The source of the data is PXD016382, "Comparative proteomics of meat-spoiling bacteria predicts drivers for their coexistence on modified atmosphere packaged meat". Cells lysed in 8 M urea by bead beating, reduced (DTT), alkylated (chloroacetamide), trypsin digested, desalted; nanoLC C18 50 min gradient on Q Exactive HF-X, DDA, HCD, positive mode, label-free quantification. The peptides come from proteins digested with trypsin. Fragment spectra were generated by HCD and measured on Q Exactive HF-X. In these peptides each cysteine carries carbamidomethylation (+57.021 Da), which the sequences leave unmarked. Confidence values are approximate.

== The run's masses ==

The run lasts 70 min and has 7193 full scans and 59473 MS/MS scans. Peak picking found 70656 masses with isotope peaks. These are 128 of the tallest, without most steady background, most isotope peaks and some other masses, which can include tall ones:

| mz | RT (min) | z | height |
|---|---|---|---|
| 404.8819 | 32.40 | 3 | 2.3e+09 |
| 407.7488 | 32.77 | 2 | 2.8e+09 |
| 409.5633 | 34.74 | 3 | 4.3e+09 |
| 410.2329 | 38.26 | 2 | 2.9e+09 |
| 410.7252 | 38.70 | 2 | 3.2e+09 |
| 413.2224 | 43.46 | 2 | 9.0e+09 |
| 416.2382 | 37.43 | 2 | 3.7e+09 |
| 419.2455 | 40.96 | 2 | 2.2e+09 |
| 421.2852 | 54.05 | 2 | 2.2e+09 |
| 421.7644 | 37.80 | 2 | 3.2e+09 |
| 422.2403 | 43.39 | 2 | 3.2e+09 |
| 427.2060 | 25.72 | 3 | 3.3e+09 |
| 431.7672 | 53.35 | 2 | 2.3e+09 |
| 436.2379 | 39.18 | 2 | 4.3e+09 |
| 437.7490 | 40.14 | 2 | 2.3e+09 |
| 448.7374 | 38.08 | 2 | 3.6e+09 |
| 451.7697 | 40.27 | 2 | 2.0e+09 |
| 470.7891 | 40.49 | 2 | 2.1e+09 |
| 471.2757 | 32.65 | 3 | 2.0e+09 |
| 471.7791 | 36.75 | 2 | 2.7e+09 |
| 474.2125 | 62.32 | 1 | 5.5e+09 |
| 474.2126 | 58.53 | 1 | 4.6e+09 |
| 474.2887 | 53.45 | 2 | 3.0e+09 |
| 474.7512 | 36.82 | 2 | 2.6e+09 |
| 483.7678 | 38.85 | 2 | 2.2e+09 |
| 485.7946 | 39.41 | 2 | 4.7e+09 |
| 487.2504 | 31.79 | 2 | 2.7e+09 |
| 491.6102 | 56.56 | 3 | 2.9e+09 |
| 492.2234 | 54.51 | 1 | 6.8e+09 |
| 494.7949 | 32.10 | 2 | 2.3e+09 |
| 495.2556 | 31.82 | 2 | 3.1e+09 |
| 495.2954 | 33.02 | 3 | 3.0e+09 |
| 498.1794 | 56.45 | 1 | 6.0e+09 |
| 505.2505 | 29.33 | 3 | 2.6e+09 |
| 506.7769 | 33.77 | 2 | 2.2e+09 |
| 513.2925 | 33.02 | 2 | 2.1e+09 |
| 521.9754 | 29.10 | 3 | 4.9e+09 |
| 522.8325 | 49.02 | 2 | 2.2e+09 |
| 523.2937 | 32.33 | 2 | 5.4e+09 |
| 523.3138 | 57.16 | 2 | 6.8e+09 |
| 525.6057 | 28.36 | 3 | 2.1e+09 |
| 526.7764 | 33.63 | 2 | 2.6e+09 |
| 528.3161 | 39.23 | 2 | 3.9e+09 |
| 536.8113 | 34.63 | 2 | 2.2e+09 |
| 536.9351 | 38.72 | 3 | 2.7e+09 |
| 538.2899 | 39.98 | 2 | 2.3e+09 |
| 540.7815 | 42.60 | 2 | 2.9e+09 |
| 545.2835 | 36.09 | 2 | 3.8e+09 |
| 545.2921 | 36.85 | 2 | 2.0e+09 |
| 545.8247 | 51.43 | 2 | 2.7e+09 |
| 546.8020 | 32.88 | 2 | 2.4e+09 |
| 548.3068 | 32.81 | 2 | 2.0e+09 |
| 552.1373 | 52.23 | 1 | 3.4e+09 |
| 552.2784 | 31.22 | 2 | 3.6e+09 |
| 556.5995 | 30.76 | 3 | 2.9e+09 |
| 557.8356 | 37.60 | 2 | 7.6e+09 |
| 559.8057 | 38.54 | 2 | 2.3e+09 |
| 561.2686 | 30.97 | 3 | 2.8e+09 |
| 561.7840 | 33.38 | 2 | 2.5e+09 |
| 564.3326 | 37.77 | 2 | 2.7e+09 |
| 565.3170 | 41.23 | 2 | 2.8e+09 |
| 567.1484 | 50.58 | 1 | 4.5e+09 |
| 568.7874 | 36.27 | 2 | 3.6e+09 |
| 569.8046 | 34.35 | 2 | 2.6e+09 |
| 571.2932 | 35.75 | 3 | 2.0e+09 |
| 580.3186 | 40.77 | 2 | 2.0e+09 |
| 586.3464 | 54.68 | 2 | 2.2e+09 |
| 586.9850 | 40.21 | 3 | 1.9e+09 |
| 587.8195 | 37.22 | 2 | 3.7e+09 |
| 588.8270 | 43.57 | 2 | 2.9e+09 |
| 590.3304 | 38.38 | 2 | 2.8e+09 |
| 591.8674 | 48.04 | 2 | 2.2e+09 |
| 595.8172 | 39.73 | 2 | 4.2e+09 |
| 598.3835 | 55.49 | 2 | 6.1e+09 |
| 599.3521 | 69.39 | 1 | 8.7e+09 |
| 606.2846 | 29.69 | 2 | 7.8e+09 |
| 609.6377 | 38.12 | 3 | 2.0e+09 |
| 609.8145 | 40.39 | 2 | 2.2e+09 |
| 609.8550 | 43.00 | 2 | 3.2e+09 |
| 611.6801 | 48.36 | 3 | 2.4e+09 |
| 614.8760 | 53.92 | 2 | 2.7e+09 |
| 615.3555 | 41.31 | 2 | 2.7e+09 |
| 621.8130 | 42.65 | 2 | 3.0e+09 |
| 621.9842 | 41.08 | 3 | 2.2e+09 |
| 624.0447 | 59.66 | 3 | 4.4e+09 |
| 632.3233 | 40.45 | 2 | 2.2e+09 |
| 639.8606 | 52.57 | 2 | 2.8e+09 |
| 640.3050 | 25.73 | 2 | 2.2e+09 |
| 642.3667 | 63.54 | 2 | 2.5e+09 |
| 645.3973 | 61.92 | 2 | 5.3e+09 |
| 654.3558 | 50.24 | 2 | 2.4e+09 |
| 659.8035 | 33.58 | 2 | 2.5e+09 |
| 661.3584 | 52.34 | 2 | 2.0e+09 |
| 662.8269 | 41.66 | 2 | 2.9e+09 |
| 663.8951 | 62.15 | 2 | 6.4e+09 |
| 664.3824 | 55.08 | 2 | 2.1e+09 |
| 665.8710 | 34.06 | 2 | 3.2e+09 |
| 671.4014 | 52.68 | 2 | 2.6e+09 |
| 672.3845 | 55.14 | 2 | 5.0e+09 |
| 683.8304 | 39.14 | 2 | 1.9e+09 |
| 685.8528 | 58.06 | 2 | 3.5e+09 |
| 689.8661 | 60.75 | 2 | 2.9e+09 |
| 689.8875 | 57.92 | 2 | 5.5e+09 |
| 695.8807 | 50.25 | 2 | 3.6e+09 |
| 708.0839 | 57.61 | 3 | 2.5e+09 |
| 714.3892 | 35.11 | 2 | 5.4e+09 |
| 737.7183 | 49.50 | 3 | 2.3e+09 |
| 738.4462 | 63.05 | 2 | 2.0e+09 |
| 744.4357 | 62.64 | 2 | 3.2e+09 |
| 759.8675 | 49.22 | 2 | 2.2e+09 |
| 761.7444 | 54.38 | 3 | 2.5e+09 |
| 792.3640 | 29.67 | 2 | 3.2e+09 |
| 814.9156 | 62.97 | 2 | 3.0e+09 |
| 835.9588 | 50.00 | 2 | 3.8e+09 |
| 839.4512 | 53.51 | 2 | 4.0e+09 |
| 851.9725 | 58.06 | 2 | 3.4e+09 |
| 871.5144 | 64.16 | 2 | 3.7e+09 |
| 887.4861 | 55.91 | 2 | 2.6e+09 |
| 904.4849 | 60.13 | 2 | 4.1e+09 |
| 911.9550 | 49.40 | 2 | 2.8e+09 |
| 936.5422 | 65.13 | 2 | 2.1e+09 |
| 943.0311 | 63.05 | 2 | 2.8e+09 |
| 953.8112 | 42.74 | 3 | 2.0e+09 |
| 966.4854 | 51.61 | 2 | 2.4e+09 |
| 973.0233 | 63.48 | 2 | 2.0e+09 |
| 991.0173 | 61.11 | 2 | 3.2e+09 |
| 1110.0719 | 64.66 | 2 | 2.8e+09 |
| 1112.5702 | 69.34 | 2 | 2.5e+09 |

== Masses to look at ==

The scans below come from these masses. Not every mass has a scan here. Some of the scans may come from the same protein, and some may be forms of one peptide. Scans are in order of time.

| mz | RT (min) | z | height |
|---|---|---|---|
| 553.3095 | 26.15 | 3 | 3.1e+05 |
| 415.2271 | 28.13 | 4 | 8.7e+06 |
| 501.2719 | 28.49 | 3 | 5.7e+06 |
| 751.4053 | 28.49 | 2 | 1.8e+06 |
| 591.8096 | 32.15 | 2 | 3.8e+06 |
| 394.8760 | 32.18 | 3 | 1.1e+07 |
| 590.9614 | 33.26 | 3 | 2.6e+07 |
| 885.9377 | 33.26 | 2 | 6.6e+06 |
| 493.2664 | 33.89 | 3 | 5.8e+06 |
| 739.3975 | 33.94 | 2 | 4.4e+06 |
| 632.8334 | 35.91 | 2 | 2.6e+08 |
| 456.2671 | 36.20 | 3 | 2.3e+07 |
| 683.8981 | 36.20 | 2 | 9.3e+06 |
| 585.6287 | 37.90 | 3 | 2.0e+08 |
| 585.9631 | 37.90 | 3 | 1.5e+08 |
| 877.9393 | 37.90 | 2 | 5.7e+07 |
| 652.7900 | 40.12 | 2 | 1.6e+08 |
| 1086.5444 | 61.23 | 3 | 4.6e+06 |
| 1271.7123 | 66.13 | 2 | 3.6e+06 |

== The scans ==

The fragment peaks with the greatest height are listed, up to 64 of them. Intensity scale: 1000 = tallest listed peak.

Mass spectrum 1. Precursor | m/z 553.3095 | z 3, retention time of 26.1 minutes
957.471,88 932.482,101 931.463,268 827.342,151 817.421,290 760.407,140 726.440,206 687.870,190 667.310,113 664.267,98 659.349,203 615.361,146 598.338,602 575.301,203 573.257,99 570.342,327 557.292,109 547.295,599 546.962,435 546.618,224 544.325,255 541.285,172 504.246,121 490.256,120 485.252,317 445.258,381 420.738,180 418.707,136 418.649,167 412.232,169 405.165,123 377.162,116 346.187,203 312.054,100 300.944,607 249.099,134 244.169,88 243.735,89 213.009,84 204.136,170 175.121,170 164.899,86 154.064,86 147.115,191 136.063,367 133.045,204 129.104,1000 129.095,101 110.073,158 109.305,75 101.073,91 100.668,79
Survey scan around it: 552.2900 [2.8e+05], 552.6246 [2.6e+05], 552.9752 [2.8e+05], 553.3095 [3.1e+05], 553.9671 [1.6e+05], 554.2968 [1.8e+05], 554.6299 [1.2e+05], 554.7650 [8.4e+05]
What it could be:
1. RAEQIKNGTDVVGNR at M+1 (prob. 99%)
Protein: Protein RecA (recA, A0A2R8A241)
Fragment matches:
957.471,88(n/a) 932.482,101(n/a) 931.463,268(y9) 827.342,151(n/a) 817.421,290(y8) 760.407,140(y7) 726.440,206(b6) 687.870,190(n/a) 667.310,113(n/a) 664.267,98(n/a) 659.349,203(y6) 615.361,146(n/a) 598.338,602(b5) 575.301,203(n/a) 573.257,99(n/a) 570.342,327(a5) 557.292,109(b10++) 547.295,599(prec-NH3+++) 546.962,435(prec-H2O+++) 546.618,224(n/a) 544.325,255(y5) 541.285,172(n/a) 504.246,121(n/a) 490.256,120(n/a) 485.252,317(b4) 445.258,381(y4) 420.738,180(b7++) 418.707,136(n/a) 418.649,167(n/a) 412.232,169(b7-NH3++) 405.165,123(n/a) 377.162,116(n/a) 346.187,203(y3) 312.054,100(n/a) 300.944,607(n/a) 249.099,134(n/a) 244.169,88(n/a) 243.735,89(n/a) 213.009,84(n/a) 204.136,170(n/a) 175.121,170(y1) 164.899,86(n/a) 154.064,86(n/a) 147.115,191(n/a) 136.063,367(n/a) 133.045,204(n/a) 129.104,1000(n/a) 129.095,101(n/a) 110.073,158(n/a) 109.305,75(n/a) 101.073,91(Q immonium) 100.668,79(n/a)

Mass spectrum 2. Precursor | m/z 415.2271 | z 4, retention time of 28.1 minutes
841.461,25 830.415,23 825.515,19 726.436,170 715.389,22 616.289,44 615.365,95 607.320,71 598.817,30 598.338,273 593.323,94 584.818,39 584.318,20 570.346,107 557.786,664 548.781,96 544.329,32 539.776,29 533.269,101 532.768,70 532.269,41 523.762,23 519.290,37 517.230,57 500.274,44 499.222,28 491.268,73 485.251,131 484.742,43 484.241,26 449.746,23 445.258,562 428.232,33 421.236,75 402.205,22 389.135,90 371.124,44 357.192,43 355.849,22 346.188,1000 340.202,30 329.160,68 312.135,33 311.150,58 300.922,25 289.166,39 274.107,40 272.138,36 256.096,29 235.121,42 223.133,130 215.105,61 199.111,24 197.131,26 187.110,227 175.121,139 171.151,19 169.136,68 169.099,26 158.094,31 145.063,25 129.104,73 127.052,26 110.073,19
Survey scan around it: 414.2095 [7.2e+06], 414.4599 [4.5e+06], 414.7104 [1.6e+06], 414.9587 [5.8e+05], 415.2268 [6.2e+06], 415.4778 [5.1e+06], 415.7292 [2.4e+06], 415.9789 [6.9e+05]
What it could be:
1. RAEQIKN(deam)GTDVVGNR (prob. 99%)
Protein: Protein RecA (recA, A0A2R8A241)
Fragment matches:
841.461,25(b7) 830.415,23(n/a) 825.515,19(n/a) 726.436,170(b6) 715.389,22(n/a) 616.289,44(n/a) 615.365,95(n/a) 607.320,71(b11++) 598.817,30(n/a) 598.338,273(b5) 593.323,94(n/a) 584.818,39(n/a) 584.318,20(n/a) 570.346,107(a5) 557.786,664(b10++) 548.781,96(b10-H2O++) 544.329,32(y5) 539.776,29(n/a) 533.269,101(n/a) 532.768,70(n/a) 532.269,41(n/a) 523.762,23(n/a) 519.290,37(n/a) 517.230,57(n/a) 500.274,44(b9++) 499.222,28(n/a) 491.268,73(b9-H2O++) 485.251,131(b4) 484.742,43(n/a) 484.241,26(n/a) 449.746,23(b8++) 445.258,562(y4) 428.232,33(y4-NH3) 421.236,75(b7++) 402.205,22(int(KN(deam)GT)) 389.135,90(int(N(deam)GTD)) 371.124,44(n/a) 357.192,43(b3) 355.849,22(n/a) 346.188,1000(y3) 340.202,30(n/a) 329.160,68(y3-NH3) 312.135,33(n/a) 311.150,58(n/a) 300.922,25(n/a) 289.166,39(y2) 274.107,40(int(N(deam)GT)) 272.138,36(y2-NH3) 256.096,29(int(N(deam)GT-H2O)) 235.121,42(n/a) 223.133,130(y4++) 215.105,61(int(DV)) 199.111,24(n/a) 197.131,26(n/a) 187.110,227(int(DV-CO)) 175.121,139(y1) 171.151,19(n/a) 169.136,68(n/a) 169.099,26(n/a) 158.094,31(y1-NH3) 145.063,25(n/a) 129.104,73(n/a) 127.052,26(n/a) 110.073,19(n/a)

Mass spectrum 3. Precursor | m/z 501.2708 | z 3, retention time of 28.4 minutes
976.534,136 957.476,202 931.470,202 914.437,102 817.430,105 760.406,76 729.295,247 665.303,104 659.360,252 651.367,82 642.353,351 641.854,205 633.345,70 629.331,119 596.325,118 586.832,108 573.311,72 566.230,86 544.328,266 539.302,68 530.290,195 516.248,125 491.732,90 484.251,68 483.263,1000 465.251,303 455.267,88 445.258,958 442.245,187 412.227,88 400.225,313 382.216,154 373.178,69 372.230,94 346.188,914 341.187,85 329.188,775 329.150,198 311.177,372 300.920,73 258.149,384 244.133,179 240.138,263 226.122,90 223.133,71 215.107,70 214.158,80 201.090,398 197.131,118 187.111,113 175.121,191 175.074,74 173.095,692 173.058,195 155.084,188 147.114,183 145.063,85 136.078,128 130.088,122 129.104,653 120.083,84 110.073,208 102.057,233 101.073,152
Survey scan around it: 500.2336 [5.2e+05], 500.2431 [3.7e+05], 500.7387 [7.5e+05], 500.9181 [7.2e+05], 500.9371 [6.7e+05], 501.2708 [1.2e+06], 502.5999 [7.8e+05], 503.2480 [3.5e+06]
What it could be:
1. AEQIKNGTDVVGNR at M+1 (prob. 99%)
Protein: Protein RecA (recA, A0A2R8A241)
Fragment matches:
976.534,136(n/a) 957.476,202(b9) 931.470,202(y9) 914.437,102(n/a) 817.430,105(y8) 760.406,76(y7) 729.295,247(n/a) 665.303,104(n/a) 659.360,252(y6) 651.367,82(n/a) 642.353,351(y12-NH3++) 641.854,205(y12-H2O++) 633.345,70(n/a) 629.331,119(n/a) 596.325,118(n/a) 586.832,108(y11++) 573.311,72(n/a) 566.230,86(n/a) 544.328,266(y5) 539.302,68(n/a) 530.290,195(y10++) 516.248,125(n/a) 491.732,90(n/a) 484.251,68(n/a) 483.263,1000(n/a) 465.251,303(n/a) 455.267,88(n/a) 445.258,958(y4) 442.245,187(n/a) 412.227,88(n/a) 400.225,313(n/a) 382.216,154(n/a) 373.178,69(int(GTDV)) 372.230,94(n/a) 346.188,914(y3) 341.187,85(n/a) 329.188,775(n/a) 329.150,198(b3) 311.177,372(n/a) 300.920,73(n/a) 258.149,384(n/a) 244.133,179(n/a) 240.138,263(n/a) 226.122,90(n/a) 223.133,71(y4++) 215.107,70(n/a) 214.158,80(n/a) 201.090,398(b2) 197.131,118(n/a) 187.111,113(n/a) 175.121,191(y1) 175.074,74(n/a) 173.095,692(a2) 173.058,195(n/a) 155.084,188(n/a) 147.114,183(n/a) 145.063,85(n/a) 136.078,128(n/a) 130.088,122(n/a) 129.104,653(n/a) 120.083,84(n/a) 110.073,208(n/a) 102.057,233(E immonium) 101.073,152(Q immonium)

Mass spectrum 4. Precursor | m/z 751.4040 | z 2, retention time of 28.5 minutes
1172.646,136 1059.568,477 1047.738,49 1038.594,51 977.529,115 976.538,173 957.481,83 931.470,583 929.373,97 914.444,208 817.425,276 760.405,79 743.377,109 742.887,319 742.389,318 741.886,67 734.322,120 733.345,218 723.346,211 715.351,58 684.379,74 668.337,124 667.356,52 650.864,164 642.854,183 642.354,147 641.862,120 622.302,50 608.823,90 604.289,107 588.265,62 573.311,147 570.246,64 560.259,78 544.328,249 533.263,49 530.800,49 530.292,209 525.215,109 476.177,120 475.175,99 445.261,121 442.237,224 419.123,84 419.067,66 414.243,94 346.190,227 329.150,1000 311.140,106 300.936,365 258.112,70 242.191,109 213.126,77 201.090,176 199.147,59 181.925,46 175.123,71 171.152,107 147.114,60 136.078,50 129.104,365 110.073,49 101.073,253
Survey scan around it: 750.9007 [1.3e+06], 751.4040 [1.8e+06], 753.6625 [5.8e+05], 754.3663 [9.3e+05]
What it could be:
1. AEQIKNGTDVVGNR at M+1 (prob. 99%)
Protein: Protein RecA (recA, A0A2R8A241)
Fragment matches:
1172.646,136(y11) 1059.568,477(y10) 1047.738,49(n/a) 1038.594,51(n/a) 977.529,115(n/a) 976.538,173(n/a) 957.481,83(b9) 931.470,583(y9) 929.373,97(n/a) 914.444,208(y9-NH3) 817.425,276(y8) 760.405,79(y7) 743.377,109(y7-NH3) 742.887,319(prec-NH3++ 13C) 742.389,318(prec-NH3++) 741.886,67(prec-H2O++) 734.322,120(n/a) 733.345,218(n/a) 723.346,211(n/a) 715.351,58(n/a) 684.379,74(b6) 668.337,124(n/a) 667.356,52(b6-NH3) 650.864,164(y12++) 642.854,183(y12-NH3++ 13C) 642.354,147(y12-NH3++) 641.862,120(y12-H2O++) 622.302,50(n/a) 608.823,90(n/a) 604.289,107(n/a) 588.265,62(n/a) 573.311,147(n/a) 570.246,64(n/a) 560.259,78(n/a) 544.328,249(y5) 533.263,49(n/a) 530.800,49(n/a) 530.292,209(y10++) 525.215,109(n/a) 476.177,120(n/a) 475.175,99(n/a) 445.261,121(y4) 442.237,224(b4) 419.123,84(n/a) 419.067,66(n/a) 414.243,94(a4) 346.190,227(y3) 329.150,1000(b3) 311.140,106(b3-H2O) 300.936,365(n/a) 258.112,70(int(EQ)) 242.191,109(int(IK)) 213.126,77(n/a) 201.090,176(b2) 199.147,59(int(VV)) 181.925,46(n/a) 175.123,71(y1) 171.152,107(int(VV-CO)) 147.114,60(n/a) 136.078,50(n/a) 129.104,365(n/a) 110.073,49(n/a) 101.073,253(Q immonium)

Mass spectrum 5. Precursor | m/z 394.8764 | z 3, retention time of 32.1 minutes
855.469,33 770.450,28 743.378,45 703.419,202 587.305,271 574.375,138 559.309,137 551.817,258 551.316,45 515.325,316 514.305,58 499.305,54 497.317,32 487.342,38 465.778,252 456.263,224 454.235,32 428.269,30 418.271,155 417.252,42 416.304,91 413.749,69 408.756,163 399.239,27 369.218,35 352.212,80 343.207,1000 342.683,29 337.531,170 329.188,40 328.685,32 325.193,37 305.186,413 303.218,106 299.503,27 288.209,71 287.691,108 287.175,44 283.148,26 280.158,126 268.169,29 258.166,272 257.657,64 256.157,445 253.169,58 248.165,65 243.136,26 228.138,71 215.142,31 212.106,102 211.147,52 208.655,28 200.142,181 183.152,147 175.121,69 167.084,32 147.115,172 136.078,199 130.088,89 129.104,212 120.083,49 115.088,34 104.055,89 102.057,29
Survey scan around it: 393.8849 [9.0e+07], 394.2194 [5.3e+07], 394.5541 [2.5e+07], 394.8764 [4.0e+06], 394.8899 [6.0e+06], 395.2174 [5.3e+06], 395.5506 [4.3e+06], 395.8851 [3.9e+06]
What it could be:
1. YFKDNPELR at M+1 (prob. 75%)
Protein: Protein RecA (recA, A0A2R8A241), if the peptide is right
Fragment matches:
855.469,33(n/a) 770.450,28(n/a) 743.378,45(y6) 703.419,202(n/a) 587.305,271(n/a) 574.375,138(n/a) 559.309,137(n/a) 551.817,258(n/a) 551.316,45(n/a) 515.325,316(n/a) 514.305,58(y4) 499.305,54(n/a) 497.317,32(n/a) 487.342,38(n/a) 465.778,252(n/a) 456.263,224(n/a) 454.235,32(n/a) 428.269,30(n/a) 418.271,155(n/a) 417.252,42(y3) 416.304,91(n/a) 413.749,69(n/a) 408.756,163(n/a) 399.239,27(y3-H2O) 369.218,35(n/a) 352.212,80(n/a) 343.207,1000(n/a) 342.683,29(n/a) 337.531,170(n/a) 329.188,40(n/a) 328.685,32(n/a) 325.193,37(n/a) 305.186,413(n/a) 303.218,106(n/a) 299.503,27(n/a) 288.209,71(y2) 287.691,108(n/a) 287.175,44(n/a) 283.148,26(a2) 280.158,126(n/a) 268.169,29(n/a) 258.166,272(n/a) 257.657,64(y4++) 256.157,445(n/a) 253.169,58(n/a) 248.165,65(n/a) 243.136,26(n/a) 228.138,71(n/a) 215.142,31(n/a) 212.106,102(n/a) 211.147,52(n/a) 208.655,28(n/a) 200.142,181(n/a) 183.152,147(n/a) 175.121,69(y1) 167.084,32(n/a) 147.115,172(n/a) 136.078,199(Y immonium) 130.088,89(n/a) 129.104,212(n/a) 120.083,49(F immonium) 115.088,34(n/a) 104.055,89(n/a) 102.057,29(E immonium)

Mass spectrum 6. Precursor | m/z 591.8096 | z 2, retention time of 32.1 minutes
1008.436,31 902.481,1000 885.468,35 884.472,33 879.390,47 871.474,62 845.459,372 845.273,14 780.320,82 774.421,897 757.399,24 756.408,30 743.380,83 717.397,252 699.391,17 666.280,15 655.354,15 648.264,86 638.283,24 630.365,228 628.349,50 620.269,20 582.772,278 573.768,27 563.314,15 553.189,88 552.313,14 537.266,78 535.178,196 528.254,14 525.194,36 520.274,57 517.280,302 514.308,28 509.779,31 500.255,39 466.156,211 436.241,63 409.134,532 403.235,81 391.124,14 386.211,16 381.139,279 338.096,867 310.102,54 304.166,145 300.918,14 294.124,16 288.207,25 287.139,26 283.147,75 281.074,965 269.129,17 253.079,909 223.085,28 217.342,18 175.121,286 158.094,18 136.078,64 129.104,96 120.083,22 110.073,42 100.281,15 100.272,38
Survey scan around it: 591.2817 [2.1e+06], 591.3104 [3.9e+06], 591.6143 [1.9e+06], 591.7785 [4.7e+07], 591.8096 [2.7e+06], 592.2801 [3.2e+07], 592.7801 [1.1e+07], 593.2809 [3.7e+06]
What it could be:
1. YFKDNPELR at M+1 (prob. 90%)
Protein: Protein RecA (recA, A0A2R8A241)
Fragment matches:
1008.436,31(n/a) 902.481,1000(n/a) 885.468,35(n/a) 884.472,33(n/a) 879.390,47(n/a) 871.474,62(y7) 845.459,372(n/a) 845.273,14(n/a) 780.320,82(n/a) 774.421,897(n/a) 757.399,24(n/a) 756.408,30(n/a) 743.380,83(y6) 717.397,252(n/a) 699.391,17(n/a) 666.280,15(n/a) 655.354,15(n/a) 648.264,86(n/a) 638.283,24(n/a) 630.365,228(n/a) 628.349,50(y5) 620.269,20(n/a) 582.772,278(n/a) 573.768,27(n/a) 563.314,15(n/a) 553.189,88(n/a) 552.313,14(n/a) 537.266,78(n/a) 535.178,196(n/a) 528.254,14(n/a) 525.194,36(n/a) 520.274,57(n/a) 517.280,302(n/a) 514.308,28(y4) 509.779,31(y8++) 500.255,39(n/a) 466.156,211(n/a) 436.241,63(y7++) 409.134,532(n/a) 403.235,81(n/a) 391.124,14(n/a) 386.211,16(n/a) 381.139,279(n/a) 338.096,867(n/a) 310.102,54(n/a) 304.166,145(n/a) 300.918,14(n/a) 294.124,16(n/a) 288.207,25(y2) 287.139,26(n/a) 283.147,75(a2) 281.074,965(n/a) 269.129,17(b4-NH3++) 253.079,909(n/a) 223.085,28(n/a) 217.342,18(n/a) 175.121,286(y1) 158.094,18(y1-NH3) 136.078,64(Y immonium) 129.104,96(n/a) 120.083,22(F immonium) 110.073,42(n/a) 100.281,15(n/a) 100.272,38(n/a)

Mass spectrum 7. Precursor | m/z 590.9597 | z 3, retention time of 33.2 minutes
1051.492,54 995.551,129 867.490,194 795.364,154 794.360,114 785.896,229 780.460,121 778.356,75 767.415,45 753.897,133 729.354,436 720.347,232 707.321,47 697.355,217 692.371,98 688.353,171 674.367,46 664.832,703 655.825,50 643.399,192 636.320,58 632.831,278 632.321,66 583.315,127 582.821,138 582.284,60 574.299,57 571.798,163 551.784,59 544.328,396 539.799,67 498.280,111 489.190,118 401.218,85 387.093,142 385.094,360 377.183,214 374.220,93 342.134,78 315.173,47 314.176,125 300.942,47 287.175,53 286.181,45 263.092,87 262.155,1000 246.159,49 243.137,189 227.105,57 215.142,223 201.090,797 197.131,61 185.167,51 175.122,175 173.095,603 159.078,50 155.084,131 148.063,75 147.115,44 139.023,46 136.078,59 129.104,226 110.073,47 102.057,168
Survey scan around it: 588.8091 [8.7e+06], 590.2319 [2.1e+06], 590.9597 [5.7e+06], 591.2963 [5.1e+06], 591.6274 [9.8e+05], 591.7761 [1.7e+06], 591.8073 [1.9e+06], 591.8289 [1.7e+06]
What it could be:
1. AEIEGEM(ox)GASHVGLQAR (prob. 99%)
Protein: Protein RecA (recA, A0A2R8A241)
Fragment matches:
1051.492,54(n/a) 995.551,129(y10) 867.490,194(y8) 795.364,154(n/a) 794.360,114(n/a) 785.896,229(y15++) 780.460,121(y7) 778.356,75(n/a) 767.415,45(n/a) 753.897,133(y15-CH4SO++) 729.354,436(y14++) 720.347,232(y14-H2O++) 707.321,47(n/a) 697.355,217(y14-CH4SO++) 692.371,98(n/a) 688.353,171(n/a) 674.367,46(n/a) 664.832,703(y13++) 655.825,50(y13-H2O++) 643.399,192(y6) 636.320,58(y12++) 632.831,278(y13-CH4SO++) 632.321,66(n/a) 583.315,127(n/a) 582.821,138(n/a) 582.284,60(n/a) 574.299,57(n/a) 571.798,163(y11++) 551.784,59(n/a) 544.328,396(y5) 539.799,67(y11-CH4SO++) 498.280,111(y10++) 489.190,118(n/a) 401.218,85(n/a) 387.093,142(n/a) 385.094,360(n/a) 377.183,214(n/a) 374.220,93(y3) 342.134,78(n/a) 315.173,47(n/a) 314.176,125(b3) 300.942,47(n/a) 287.175,53(n/a) 286.181,45(a3) 263.092,87(n/a) 262.155,1000(n/a) 246.159,49(y2) 243.137,189(int(EI)) 227.105,57(n/a) 215.142,223(int(EI-CO)) 201.090,797(b2) 197.131,61(n/a) 185.167,51(n/a) 175.122,175(y1) 173.095,603(a2) 159.078,50(int(AS)) 155.084,131(n/a) 148.063,75(n/a) 147.115,44(n/a) 139.023,46(n/a) 136.078,59(n/a) 129.104,226(n/a) 110.073,47(H immonium) 102.057,168(E immonium)

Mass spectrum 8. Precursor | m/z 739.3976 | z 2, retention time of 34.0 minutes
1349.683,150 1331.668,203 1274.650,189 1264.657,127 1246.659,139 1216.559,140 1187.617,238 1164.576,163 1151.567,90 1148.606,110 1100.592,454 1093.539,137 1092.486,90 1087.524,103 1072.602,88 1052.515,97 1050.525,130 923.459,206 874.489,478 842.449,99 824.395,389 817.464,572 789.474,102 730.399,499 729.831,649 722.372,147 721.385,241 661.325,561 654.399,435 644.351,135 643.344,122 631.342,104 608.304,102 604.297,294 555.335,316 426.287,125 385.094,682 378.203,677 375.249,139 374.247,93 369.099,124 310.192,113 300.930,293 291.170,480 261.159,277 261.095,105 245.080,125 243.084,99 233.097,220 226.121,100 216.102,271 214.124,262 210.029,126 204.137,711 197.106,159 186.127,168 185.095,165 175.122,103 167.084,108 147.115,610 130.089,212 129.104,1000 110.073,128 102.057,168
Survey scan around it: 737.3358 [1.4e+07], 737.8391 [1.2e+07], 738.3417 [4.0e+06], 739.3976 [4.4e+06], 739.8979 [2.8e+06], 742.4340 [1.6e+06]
What it could be:
1. GRIVEVYGPESSGK (prob. 99%)
Protein: Protein RecA (recA, A0A2R8A241)
Fragment matches:
1349.683,150(n/a) 1331.668,203(b13) 1274.650,189(b12) 1264.657,127(y12) 1246.659,139(y12-H2O) 1216.559,140(n/a) 1187.617,238(b11) 1164.576,163(n/a) 1151.567,90(y11) 1148.606,110(n/a) 1100.592,454(b10) 1093.539,137(n/a) 1092.486,90(n/a) 1087.524,103(n/a) 1072.602,88(n/a) 1052.515,97(y10) 1050.525,130(n/a) 923.459,206(y9) 874.489,478(b8) 842.449,99(n/a) 824.395,389(y8) 817.464,572(b7) 789.474,102(a7) 730.399,499(prec-H2O++) 729.831,649(n/a) 722.372,147(n/a) 721.385,241(n/a) 661.325,561(y7) 654.399,435(b6) 644.351,135(n/a) 643.344,122(n/a) 631.342,104(n/a) 608.304,102(n/a) 604.297,294(y6) 555.335,316(b5) 426.287,125(b4) 385.094,682(n/a) 378.203,677(y4) 375.249,139(n/a) 374.247,93(n/a) 369.099,124(n/a) 310.192,113(b3-NH3) 300.930,293(n/a) 291.170,480(y3) 261.159,277(n/a) 261.095,105(n/a) 245.080,125(n/a) 243.084,99(n/a) 233.097,220(n/a) 226.121,100(n/a) 216.102,271(n/a) 214.124,262(n/a) 210.029,126(n/a) 204.137,711(y2) 197.106,159(b2-NH3) 186.127,168(y2-H2O) 185.095,165(n/a) 175.122,103(n/a) 167.084,108(n/a) 147.115,610(y1) 130.089,212(y1-NH3) 129.104,1000(y1-H2O) 110.073,128(n/a) 102.057,168(E immonium)

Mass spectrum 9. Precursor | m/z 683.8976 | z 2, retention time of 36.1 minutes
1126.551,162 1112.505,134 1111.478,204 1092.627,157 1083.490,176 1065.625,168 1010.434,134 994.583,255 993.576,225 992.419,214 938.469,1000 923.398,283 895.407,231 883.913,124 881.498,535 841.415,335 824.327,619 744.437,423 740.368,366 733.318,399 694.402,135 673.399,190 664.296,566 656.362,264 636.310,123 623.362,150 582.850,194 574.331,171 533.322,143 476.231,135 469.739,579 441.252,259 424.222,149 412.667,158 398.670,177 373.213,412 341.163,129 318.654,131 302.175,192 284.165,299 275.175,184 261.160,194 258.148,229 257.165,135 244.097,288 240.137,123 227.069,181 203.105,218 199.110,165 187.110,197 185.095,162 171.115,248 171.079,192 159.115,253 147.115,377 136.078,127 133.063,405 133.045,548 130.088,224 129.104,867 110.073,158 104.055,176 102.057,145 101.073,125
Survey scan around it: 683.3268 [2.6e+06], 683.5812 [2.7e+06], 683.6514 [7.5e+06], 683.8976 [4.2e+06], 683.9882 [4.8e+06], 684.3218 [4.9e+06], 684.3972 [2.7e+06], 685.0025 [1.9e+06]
What it could be:
1. TTVALHAVAEVQK (prob. 99%)
Protein: Protein RecA (recA, A0A2R8A241)
Fragment matches:
1126.551,162(n/a) 1112.505,134(n/a) 1111.478,204(n/a) 1092.627,157(b11) 1083.490,176(n/a) 1065.625,168(y10) 1010.434,134(n/a) 994.583,255(y9) 993.576,225(n/a) 992.419,214(n/a) 938.469,1000(n/a) 923.398,283(n/a) 895.407,231(n/a) 883.913,124(n/a) 881.498,535(y8) 841.415,335(n/a) 824.327,619(n/a) 744.437,423(y7) 740.368,366(n/a) 733.318,399(n/a) 694.402,135(b7) 673.399,190(y6) 664.296,566(n/a) 656.362,264(n/a) 636.310,123(n/a) 623.362,150(b6) 582.850,194(y11++) 574.331,171(y5) 533.322,143(n/a) 476.231,135(n/a) 469.739,579(n/a) 441.252,259(y8++) 424.222,149(n/a) 412.667,158(n/a) 398.670,177(n/a) 373.213,412(b4) 341.163,129(n/a) 318.654,131(n/a) 302.175,192(b3) 284.165,299(b3-H2O) 275.175,184(y2) 261.160,194(n/a) 258.148,229(y2-NH3) 257.165,135(y2-H2O) 244.097,288(n/a) 240.137,123(n/a) 227.069,181(n/a) 203.105,218(b2) 199.110,165(n/a) 187.110,197(n/a) 185.095,162(b2-H2O) 171.115,248(n/a) 171.079,192(n/a) 159.115,253(n/a) 147.115,377(y1) 136.078,127(n/a) 133.063,405(n/a) 133.045,548(n/a) 130.088,224(y1-NH3) 129.104,867(y1-H2O) 110.073,158(H immonium) 104.055,176(n/a) 102.057,145(E immonium) 101.073,125(Q immonium)
Looks chimeric with: FRGDGMCVSTPTGSTAYNK, charge 3, m/z 683.65; its peaks: 261.160 is y2, 424.222 is y3, 476.231 is b4, 664.296 is b6, 740.368 is y7, 824.327 is b7, 841.415 is y8, 923.398 is b8, 938.469 is y9, 1010.434 is b9, 1111.478 is b10, 1126.551 is y11

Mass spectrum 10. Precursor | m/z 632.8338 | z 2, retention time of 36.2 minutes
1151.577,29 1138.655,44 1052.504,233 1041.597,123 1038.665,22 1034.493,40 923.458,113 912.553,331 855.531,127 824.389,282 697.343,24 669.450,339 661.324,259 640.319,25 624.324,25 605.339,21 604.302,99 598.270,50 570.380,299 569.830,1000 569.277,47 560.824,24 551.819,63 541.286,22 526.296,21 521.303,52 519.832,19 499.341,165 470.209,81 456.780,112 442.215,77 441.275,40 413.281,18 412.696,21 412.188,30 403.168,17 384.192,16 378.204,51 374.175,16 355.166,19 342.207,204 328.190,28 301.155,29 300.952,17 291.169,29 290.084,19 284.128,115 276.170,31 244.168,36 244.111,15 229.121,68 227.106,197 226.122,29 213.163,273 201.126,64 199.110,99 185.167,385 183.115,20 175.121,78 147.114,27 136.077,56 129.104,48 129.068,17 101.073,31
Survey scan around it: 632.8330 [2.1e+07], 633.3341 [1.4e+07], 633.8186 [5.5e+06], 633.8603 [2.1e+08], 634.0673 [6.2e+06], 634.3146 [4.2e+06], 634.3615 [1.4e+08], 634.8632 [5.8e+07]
Compared with scan 8, this peptide measures about 213.13 Da lighter. Shared peaks include scan 8's y3, y4, y6, y7, y8, y9, y10 and y11. Moved by the same mass: that scan's b4 to 213.163 (b2 here), b5 to 342.207 (b3 here), b6 to 441.275 (b4 here).
What it could be:
1. IVEVYGPESSGK (prob. 99%)
Protein: Protein RecA (recA, A0A2R8A241)
Fragment matches:
1151.577,29(y11) 1138.655,44(n/a) 1052.504,233(y10) 1041.597,123(n/a) 1038.665,22(n/a) 1034.493,40(y10-H2O) 923.458,113(y9) 912.553,331(n/a) 855.531,127(n/a) 824.389,282(y8) 697.343,24(n/a) 669.450,339(n/a) 661.324,259(y7) 640.319,25(n/a) 624.324,25(prec-NH3++) 605.339,21(n/a) 604.302,99(y6) 598.270,50(n/a) 570.380,299(n/a) 569.830,1000(n/a) 569.277,47(n/a) 560.824,24(n/a) 551.819,63(n/a) 541.286,22(n/a) 526.296,21(n/a) 521.303,52(n/a) 519.832,19(n/a) 499.341,165(n/a) 470.209,81(n/a) 456.780,112(n/a) 442.215,77(n/a) 441.275,40(b4) 413.281,18(a4) 412.696,21(y8++) 412.188,30(n/a) 403.168,17(n/a) 384.192,16(n/a) 378.204,51(y4) 374.175,16(n/a) 355.166,19(n/a) 342.207,204(b3) 328.190,28(int(VEV)) 301.155,29(n/a) 300.952,17(n/a) 291.169,29(y3) 290.084,19(n/a) 284.128,115(int(GPE)) 276.170,31(n/a) 244.168,36(n/a) 244.111,15(n/a) 229.121,68(n/a) 227.106,197(n/a) 226.122,29(n/a) 213.163,273(b2) 201.126,64(n/a) 199.110,99(n/a) 185.167,385(a2) 183.115,20(n/a) 175.121,78(n/a) 147.114,27(y1) 136.077,56(Y immonium) 129.104,48(y1-H2O) 129.068,17(n/a) 101.073,31(n/a)

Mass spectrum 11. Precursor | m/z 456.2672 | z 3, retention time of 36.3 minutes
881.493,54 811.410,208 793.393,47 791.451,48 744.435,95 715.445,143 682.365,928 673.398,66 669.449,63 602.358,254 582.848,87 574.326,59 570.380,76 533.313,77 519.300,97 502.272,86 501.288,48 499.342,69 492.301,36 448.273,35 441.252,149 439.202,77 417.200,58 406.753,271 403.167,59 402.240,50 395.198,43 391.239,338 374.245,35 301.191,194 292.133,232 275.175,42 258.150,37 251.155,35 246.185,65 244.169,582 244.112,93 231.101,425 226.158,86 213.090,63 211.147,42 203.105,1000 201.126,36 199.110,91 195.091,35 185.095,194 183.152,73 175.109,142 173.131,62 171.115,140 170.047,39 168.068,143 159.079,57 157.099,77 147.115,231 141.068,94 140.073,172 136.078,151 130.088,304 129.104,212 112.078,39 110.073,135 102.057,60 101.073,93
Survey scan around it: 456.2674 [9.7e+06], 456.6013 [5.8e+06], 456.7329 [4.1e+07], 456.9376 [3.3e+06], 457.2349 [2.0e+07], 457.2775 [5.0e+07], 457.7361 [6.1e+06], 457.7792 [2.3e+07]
Same neutral mass as scan 9, at another charge and at about the same time. Shared peaks include scan 9's y1, y2, y5, y6, y7, y8, y8++ and y11++.
What it could be:
1. TTVALHAVAEVQK (prob. 99%)
Protein: Protein RecA (recA, A0A2R8A241)
Fragment matches:
881.493,54(y8) 811.410,208(n/a) 793.393,47(n/a) 791.451,48(n/a) 744.435,95(y7) 715.445,143(n/a) 682.365,928(n/a) 673.398,66(y6) 669.449,63(n/a) 602.358,254(n/a) 582.848,87(y11++) 574.326,59(y5) 570.380,76(n/a) 533.313,77(y10++) 519.300,97(n/a) 502.272,86(n/a) 501.288,48(n/a) 499.342,69(n/a) 492.301,36(n/a) 448.273,35(n/a) 441.252,149(y8++) 439.202,77(n/a) 417.200,58(n/a) 406.753,271(n/a) 403.167,59(n/a) 402.240,50(n/a) 395.198,43(n/a) 391.239,338(n/a) 374.245,35(y3) 301.191,194(n/a) 292.133,232(n/a) 275.175,42(y2) 258.150,37(y2-NH3) 251.155,35(n/a) 246.185,65(n/a) 244.169,582(n/a) 244.112,93(n/a) 231.101,425(n/a) 226.158,86(n/a) 213.090,63(n/a) 211.147,42(n/a) 203.105,1000(b2) 201.126,36(n/a) 199.110,91(n/a) 195.091,35(n/a) 185.095,194(b2-H2O) 183.152,73(n/a) 175.109,142(a2) 173.131,62(n/a) 171.115,140(n/a) 170.047,39(n/a) 168.068,143(n/a) 159.079,57(n/a) 157.099,77(n/a) 147.115,231(y1) 141.068,94(n/a) 140.073,172(n/a) 136.078,151(n/a) 130.088,304(y1-NH3) 129.104,212(y1-H2O) 112.078,39(n/a) 110.073,135(H immonium) 102.057,60(E immonium) 101.073,93(Q immonium)
Looks chimeric with: TEYQFPK, charge 2, m/z 456.73; its peaks: 231.101 is b2, 244.169 is y2, 391.239 is y3, 519.300 is y4, 682.365 is y5, 811.410 is y6

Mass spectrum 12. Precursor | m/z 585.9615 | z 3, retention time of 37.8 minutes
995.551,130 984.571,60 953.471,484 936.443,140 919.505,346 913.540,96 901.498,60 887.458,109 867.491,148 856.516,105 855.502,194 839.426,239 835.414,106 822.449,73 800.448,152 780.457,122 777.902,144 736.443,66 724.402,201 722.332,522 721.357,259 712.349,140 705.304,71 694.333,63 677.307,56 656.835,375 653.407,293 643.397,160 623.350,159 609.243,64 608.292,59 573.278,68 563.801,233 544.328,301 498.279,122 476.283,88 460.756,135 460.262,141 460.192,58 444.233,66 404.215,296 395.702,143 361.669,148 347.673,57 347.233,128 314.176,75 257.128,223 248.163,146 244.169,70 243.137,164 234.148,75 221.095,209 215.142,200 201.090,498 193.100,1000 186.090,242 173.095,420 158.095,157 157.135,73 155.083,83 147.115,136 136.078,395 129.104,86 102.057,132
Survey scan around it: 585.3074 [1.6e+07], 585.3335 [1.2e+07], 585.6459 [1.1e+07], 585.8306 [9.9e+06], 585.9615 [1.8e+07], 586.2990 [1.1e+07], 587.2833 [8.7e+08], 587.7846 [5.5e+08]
What it could be:
1. AEIEGEMGASHVGLQAR at M+1 (prob. 99%)
Protein: Protein RecA (recA, A0A2R8A241)
Fragment matches:
995.551,130(y10) 984.571,60(n/a) 953.471,484(n/a) 936.443,140(n/a) 919.505,346(n/a) 913.540,96(n/a) 901.498,60(n/a) 887.458,109(n/a) 867.491,148(y8) 856.516,105(n/a) 855.502,194(n/a) 839.426,239(n/a) 835.414,106(n/a) 822.449,73(n/a) 800.448,152(n/a) 780.457,122(y7) 777.902,144(y15++) 736.443,66(n/a) 724.402,201(n/a) 722.332,522(n/a) 721.357,259(y14++) 712.349,140(y14-H2O++) 705.304,71(n/a) 694.333,63(n/a) 677.307,56(n/a) 656.835,375(y13++) 653.407,293(n/a) 643.397,160(y6) 623.350,159(n/a) 609.243,64(n/a) 608.292,59(n/a) 573.278,68(n/a) 563.801,233(y11++) 544.328,301(y5) 498.279,122(y10++) 476.283,88(n/a) 460.756,135(n/a) 460.262,141(n/a) 460.192,58(n/a) 444.233,66(n/a) 404.215,296(n/a) 395.702,143(n/a) 361.669,148(n/a) 347.673,57(n/a) 347.233,128(n/a) 314.176,75(b3) 257.128,223(n/a) 248.163,146(n/a) 244.169,70(n/a) 243.137,164(n/a) 234.148,75(n/a) 221.095,209(n/a) 215.142,200(n/a) 201.090,498(b2) 193.100,1000(n/a) 186.090,242(n/a) 173.095,420(a2) 158.095,157(y1-NH3) 157.135,73(n/a) 155.083,83(n/a) 147.115,136(n/a) 136.078,395(n/a) 129.104,86(n/a) 102.057,132(E immonium)

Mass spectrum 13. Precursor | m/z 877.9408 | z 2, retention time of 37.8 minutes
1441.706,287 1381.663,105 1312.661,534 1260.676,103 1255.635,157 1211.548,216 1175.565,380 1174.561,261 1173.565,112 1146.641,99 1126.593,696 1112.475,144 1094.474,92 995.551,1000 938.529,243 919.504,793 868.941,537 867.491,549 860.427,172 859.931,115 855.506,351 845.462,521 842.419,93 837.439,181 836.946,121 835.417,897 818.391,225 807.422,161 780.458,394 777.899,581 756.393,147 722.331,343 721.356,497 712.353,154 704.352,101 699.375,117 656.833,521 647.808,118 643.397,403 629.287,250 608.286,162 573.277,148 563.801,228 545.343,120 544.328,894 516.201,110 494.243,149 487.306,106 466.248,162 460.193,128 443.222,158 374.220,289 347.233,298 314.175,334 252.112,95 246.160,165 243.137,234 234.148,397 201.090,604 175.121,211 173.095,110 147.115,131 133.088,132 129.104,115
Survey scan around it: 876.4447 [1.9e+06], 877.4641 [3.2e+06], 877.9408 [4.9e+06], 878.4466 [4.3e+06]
Relative to scan 7, this peptide measures about 15.99 Da lighter. Recurring here: scan 7's y1, y2, y3, y5, y6, y7, y8 and y10. Shifted by that mass, divided by the ion's charge: that scan's y11++ to 563.801, y13++ to 656.833, y14++ to 721.356, y15++ to 777.899.
What it could be:
1. AEIEGEMGASHVGLQAR (prob. 99%)
Protein: Protein RecA (recA, A0A2R8A241)
Fragment matches:
1441.706,287(y14) 1381.663,105(b14) 1312.661,534(y13) 1260.676,103(n/a) 1255.635,157(y12) 1211.548,216(b12) 1175.565,380(n/a) 1174.561,261(n/a) 1173.565,112(n/a) 1146.641,99(n/a) 1126.593,696(y11) 1112.475,144(b11) 1094.474,92(b11-H2O) 995.551,1000(y10) 938.529,243(y9) 919.504,793(n/a) 868.941,537(prec-H2O++) 867.491,549(y8) 860.427,172(n/a) 859.931,115(n/a) 855.506,351(n/a) 845.462,521(n/a) 842.419,93(y16++) 837.439,181(n/a) 836.946,121(n/a) 835.417,897(n/a) 818.391,225(n/a) 807.422,161(n/a) 780.458,394(y7) 777.899,581(y15++) 756.393,147(n/a) 722.331,343(n/a) 721.356,497(y14++) 712.353,154(y14-H2O++) 704.352,101(n/a) 699.375,117(n/a) 656.833,521(y13++) 647.808,118(n/a) 643.397,403(y6) 629.287,250(b6) 608.286,162(n/a) 573.277,148(n/a) 563.801,228(y11++) 545.343,120(n/a) 544.328,894(y5) 516.201,110(n/a) 494.243,149(n/a) 487.306,106(y4) 466.248,162(n/a) 460.193,128(n/a) 443.222,158(b4) 374.220,289(y3) 347.233,298(n/a) 314.175,334(b3) 252.112,95(n/a) 246.160,165(y2) 243.137,234(int(EI)) 234.148,397(n/a) 201.090,604(b2) 175.121,211(y1) 173.095,110(a2) 147.115,131(n/a) 133.088,132(n/a) 129.104,115(n/a)

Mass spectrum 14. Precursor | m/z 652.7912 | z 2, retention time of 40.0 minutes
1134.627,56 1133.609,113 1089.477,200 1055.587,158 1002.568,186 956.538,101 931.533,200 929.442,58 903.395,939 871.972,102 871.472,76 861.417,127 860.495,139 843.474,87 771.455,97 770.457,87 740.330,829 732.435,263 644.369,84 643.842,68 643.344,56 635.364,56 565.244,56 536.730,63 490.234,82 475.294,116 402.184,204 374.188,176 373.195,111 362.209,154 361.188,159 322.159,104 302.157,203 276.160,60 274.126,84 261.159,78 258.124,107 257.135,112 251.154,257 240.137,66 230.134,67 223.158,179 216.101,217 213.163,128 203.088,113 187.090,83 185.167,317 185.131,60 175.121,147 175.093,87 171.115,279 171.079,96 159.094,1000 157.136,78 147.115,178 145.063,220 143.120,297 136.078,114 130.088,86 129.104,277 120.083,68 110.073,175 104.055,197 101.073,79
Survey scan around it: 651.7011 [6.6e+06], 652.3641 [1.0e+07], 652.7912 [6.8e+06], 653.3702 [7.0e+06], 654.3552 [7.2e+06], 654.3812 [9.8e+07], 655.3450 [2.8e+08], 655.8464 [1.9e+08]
What it could be:
1. SGAWYSYEGER (prob. 99%)
Protein: Protein RecA (recA, A0A2R8A241)
Fragment matches:
1134.627,56(n/a) 1133.609,113(n/a) 1089.477,200(y8) 1055.587,158(n/a) 1002.568,186(n/a) 956.538,101(n/a) 931.533,200(n/a) 929.442,58(n/a) 903.395,939(y7) 871.972,102(n/a) 871.472,76(n/a) 861.417,127(n/a) 860.495,139(n/a) 843.474,87(n/a) 771.455,97(n/a) 770.457,87(n/a) 740.330,829(y6) 732.435,263(n/a) 644.369,84(n/a) 643.842,68(n/a) 643.344,56(n/a) 635.364,56(n/a) 565.244,56(b5) 536.730,63(y8-NH3++) 490.234,82(y4) 475.294,116(n/a) 402.184,204(b4) 374.188,176(a4) 373.195,111(n/a) 362.209,154(n/a) 361.188,159(y3) 322.159,104(n/a) 302.157,203(n/a) 276.160,60(n/a) 274.126,84(n/a) 261.159,78(n/a) 258.124,107(n/a) 257.135,112(n/a) 251.154,257(n/a) 240.137,66(n/a) 230.134,67(n/a) 223.158,179(n/a) 216.101,217(b3) 213.163,128(n/a) 203.088,113(n/a) 187.090,83(n/a) 185.167,317(n/a) 185.131,60(n/a) 175.121,147(y1) 175.093,87(n/a) 171.115,279(n/a) 171.079,96(n/a) 159.094,1000(W immonium) 157.136,78(n/a) 147.115,178(n/a) 145.063,220(b2) 143.120,297(n/a) 136.078,114(Y immonium) 130.088,86(n/a) 129.104,277(n/a) 120.083,68(n/a) 110.073,175(n/a) 104.055,197(n/a) 101.073,79(n/a)
Looks chimeric with: AVMAAQGSILTNK, charge 2, m/z 652.36; its peaks: 147.115 is y1, 171.115 is b2, 261.159 is y2, 302.157 is b3, 362.209 is y3, 373.195 is b4, 475.294 is y4, 732.435 is y7, 860.495 is y8, 931.533 is y9, 1002.568 is y10, 1133.609 is y11

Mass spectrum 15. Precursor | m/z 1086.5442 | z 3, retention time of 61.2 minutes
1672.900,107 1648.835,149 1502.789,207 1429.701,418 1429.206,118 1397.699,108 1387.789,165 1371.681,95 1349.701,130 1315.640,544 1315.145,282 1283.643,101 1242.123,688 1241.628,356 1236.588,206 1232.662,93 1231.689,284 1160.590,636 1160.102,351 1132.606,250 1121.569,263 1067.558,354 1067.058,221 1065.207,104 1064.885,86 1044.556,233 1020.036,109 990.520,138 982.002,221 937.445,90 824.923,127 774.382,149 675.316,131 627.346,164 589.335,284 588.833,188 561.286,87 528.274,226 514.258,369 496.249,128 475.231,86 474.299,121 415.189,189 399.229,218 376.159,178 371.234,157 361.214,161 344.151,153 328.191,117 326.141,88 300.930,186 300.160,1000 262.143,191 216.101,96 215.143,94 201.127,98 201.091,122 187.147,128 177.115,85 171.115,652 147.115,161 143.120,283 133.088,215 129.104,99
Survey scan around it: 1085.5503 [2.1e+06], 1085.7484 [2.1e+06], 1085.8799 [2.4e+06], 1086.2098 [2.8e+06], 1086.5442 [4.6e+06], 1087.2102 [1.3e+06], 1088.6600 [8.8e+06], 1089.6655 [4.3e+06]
What it could be:
1. VAEVDIM(ox)YGEGISQVGELLDMGSEKDIVDK at M+2 (prob. 99%)
Protein: Protein RecA (recA, A0A2R8A241)
Fragment matches:
1672.900,107(n/a) 1648.835,149(y15) 1502.789,207(n/a) 1429.701,418(y26++ 13C) 1429.206,118(y26++) 1397.699,108(n/a) 1387.789,165(n/a) 1371.681,95(y25++) 1349.701,130(n/a) 1315.640,544(y24++ 13C) 1315.145,282(y24++) 1283.643,101(n/a) 1242.123,688(y23++ 13C) 1241.628,356(y23++) 1236.588,206(y11) 1232.662,93(n/a) 1231.689,284(n/a) 1160.590,636(n/a) 1160.102,351(y22++) 1132.606,250(n/a) 1121.569,263(y10) 1067.558,354(y20++ 13C) 1067.058,221(y20++) 1065.207,104(n/a) 1064.885,86(n/a) 1044.556,233(n/a) 1020.036,109(n/a) 990.520,138(y9) 982.002,221(y18++) 937.445,90(b8) 824.923,127(y15++) 774.382,149(b7) 675.316,131(n/a) 627.346,164(b6) 589.335,284(y5) 588.833,188(n/a) 561.286,87(y10++) 528.274,226(n/a) 514.258,369(b5) 496.249,128(b5-H2O) 475.231,86(int(VDIM(ox))) 474.299,121(y4) 415.189,189(int(AEVD)) 399.229,218(b4) 376.159,178(int(DIM(ox))) 371.234,157(a4) 361.214,161(y3) 344.151,153(int(EVD)) 328.191,117(int(VDI)) 326.141,88(int(EVD-H2O)) 300.930,186(n/a) 300.160,1000(b3) 262.143,191(y2) 216.101,96(int(SQ)) 215.143,94(n/a) 201.127,98(int(IS)) 201.091,122(int(AE)) 187.147,128(n/a) 177.115,85(n/a) 171.115,652(b2) 147.115,161(y1) 143.120,283(a2) 133.088,215(n/a) 129.104,99(y1-H2O)

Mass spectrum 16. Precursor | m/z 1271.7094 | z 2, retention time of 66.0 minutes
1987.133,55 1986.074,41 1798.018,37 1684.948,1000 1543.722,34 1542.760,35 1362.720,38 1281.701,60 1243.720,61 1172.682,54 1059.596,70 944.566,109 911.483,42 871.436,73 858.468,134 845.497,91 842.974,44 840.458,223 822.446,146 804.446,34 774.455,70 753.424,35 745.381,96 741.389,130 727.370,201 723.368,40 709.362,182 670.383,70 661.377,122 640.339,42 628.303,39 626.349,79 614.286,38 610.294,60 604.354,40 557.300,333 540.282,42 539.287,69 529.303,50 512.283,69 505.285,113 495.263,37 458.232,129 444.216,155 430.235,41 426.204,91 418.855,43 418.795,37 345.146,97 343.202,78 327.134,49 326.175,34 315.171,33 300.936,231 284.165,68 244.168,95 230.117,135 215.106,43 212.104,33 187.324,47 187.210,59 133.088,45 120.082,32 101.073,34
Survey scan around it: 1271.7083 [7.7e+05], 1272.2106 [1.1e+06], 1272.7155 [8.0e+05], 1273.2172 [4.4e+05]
What it could be:
1. VDTQISTIPSGSLALDVALGVGGFPK (prob. 99%)
Protein: Protein RecA (recA, A0A2R8A241)
Fragment matches:
1987.133,55(n/a) 1986.074,41(n/a) 1798.018,37(y19) 1684.948,1000(y18) 1543.722,34(n/a) 1542.760,35(n/a) 1362.720,38(n/a) 1281.701,60(n/a) 1243.720,61(y13) 1172.682,54(y12) 1059.596,70(y11) 944.566,109(y10) 911.483,42(n/a) 871.436,73(n/a) 858.468,134(b8) 845.497,91(y9) 842.974,44(y18++) 840.458,223(b8-H2O) 822.446,146(n/a) 804.446,34(n/a) 774.455,70(y8) 753.424,35(n/a) 745.381,96(b7) 741.389,130(n/a) 727.370,201(b7-H2O) 723.368,40(n/a) 709.362,182(n/a) 670.383,70(n/a) 661.377,122(y7) 640.339,42(n/a) 628.303,39(n/a) 626.349,79(n/a) 614.286,38(n/a) 610.294,60(n/a) 604.354,40(y6) 557.300,333(b5) 540.282,42(n/a) 539.287,69(b5-H2O) 529.303,50(a5) 512.283,69(n/a) 505.285,113(y5) 495.263,37(n/a) 458.232,129(int(DTQI)) 444.216,155(b4) 430.235,41(int(TQIS)) 426.204,91(b4-H2O) 418.855,43(n/a) 418.795,37(n/a) 345.146,97(int(DTQ)) 343.202,78(int(TQI)) 327.134,49(int(DTQ-H2O)) 326.175,34(n/a) 315.171,33(n/a) 300.936,231(n/a) 284.165,68(n/a) 244.168,95(y2) 230.117,135(int(TQ)) 215.106,43(b2) 212.104,33(int(TQ-H2O)) 187.324,47(n/a) 187.210,59(n/a) 133.088,45(n/a) 120.082,32(F immonium) 101.073,34(Q immonium)

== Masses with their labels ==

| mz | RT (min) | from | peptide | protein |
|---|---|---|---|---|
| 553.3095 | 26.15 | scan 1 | RAEQIKNGTDVVGNR at M+1 | recA |
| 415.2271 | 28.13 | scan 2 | RAEQIKN(deam)GTDVVGNR | recA |
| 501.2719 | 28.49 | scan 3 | AEQIKNGTDVVGNR at M+1 | recA |
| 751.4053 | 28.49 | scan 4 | AEQIKNGTDVVGNR at M+1 | recA |
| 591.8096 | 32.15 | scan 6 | YFKDNPELR at M+1 | recA |
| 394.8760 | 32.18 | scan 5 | YFKDNPELR at M+1 (uncertain) | recA, if the peptide is right |
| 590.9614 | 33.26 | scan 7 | AEIEGEM(ox)GASHVGLQAR | recA |
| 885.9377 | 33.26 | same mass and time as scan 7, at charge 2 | AEIEGEM(ox)GASHVGLQAR | recA |
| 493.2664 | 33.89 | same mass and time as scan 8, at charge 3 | GRIVEVYGPESSGK | recA |
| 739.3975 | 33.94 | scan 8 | GRIVEVYGPESSGK | recA |
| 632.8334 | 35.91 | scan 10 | IVEVYGPESSGK | recA |
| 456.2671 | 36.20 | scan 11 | TTVALHAVAEVQK | recA |
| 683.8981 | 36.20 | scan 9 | TTVALHAVAEVQK | recA |
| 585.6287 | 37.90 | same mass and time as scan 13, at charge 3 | AEIEGEMGASHVGLQAR | recA |
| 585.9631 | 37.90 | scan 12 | AEIEGEMGASHVGLQAR at M+1 | recA |
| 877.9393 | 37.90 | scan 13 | AEIEGEMGASHVGLQAR | recA |
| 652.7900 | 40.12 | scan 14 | SGAWYSYEGER | recA |
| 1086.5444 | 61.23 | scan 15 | VAEVDIM(ox)YGEGISQVGELLDMGSEKDIVDK at M+2 | recA |
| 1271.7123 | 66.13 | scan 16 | VDTQISTIPSGSLALDVALGVGGFPK | recA |

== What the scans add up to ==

- Scans 1, 2, 3, 4, 6, 7, 8, 9, 10, 11, 12, 13, 14, 15 and 16: 10 peptides of Protein RecA (recA, A0A2R8A241). These scans cover residues 32-84, 152-168, 226-240, 256-296 and 307-315 of its 364 residues. Scan 5 may belong here too.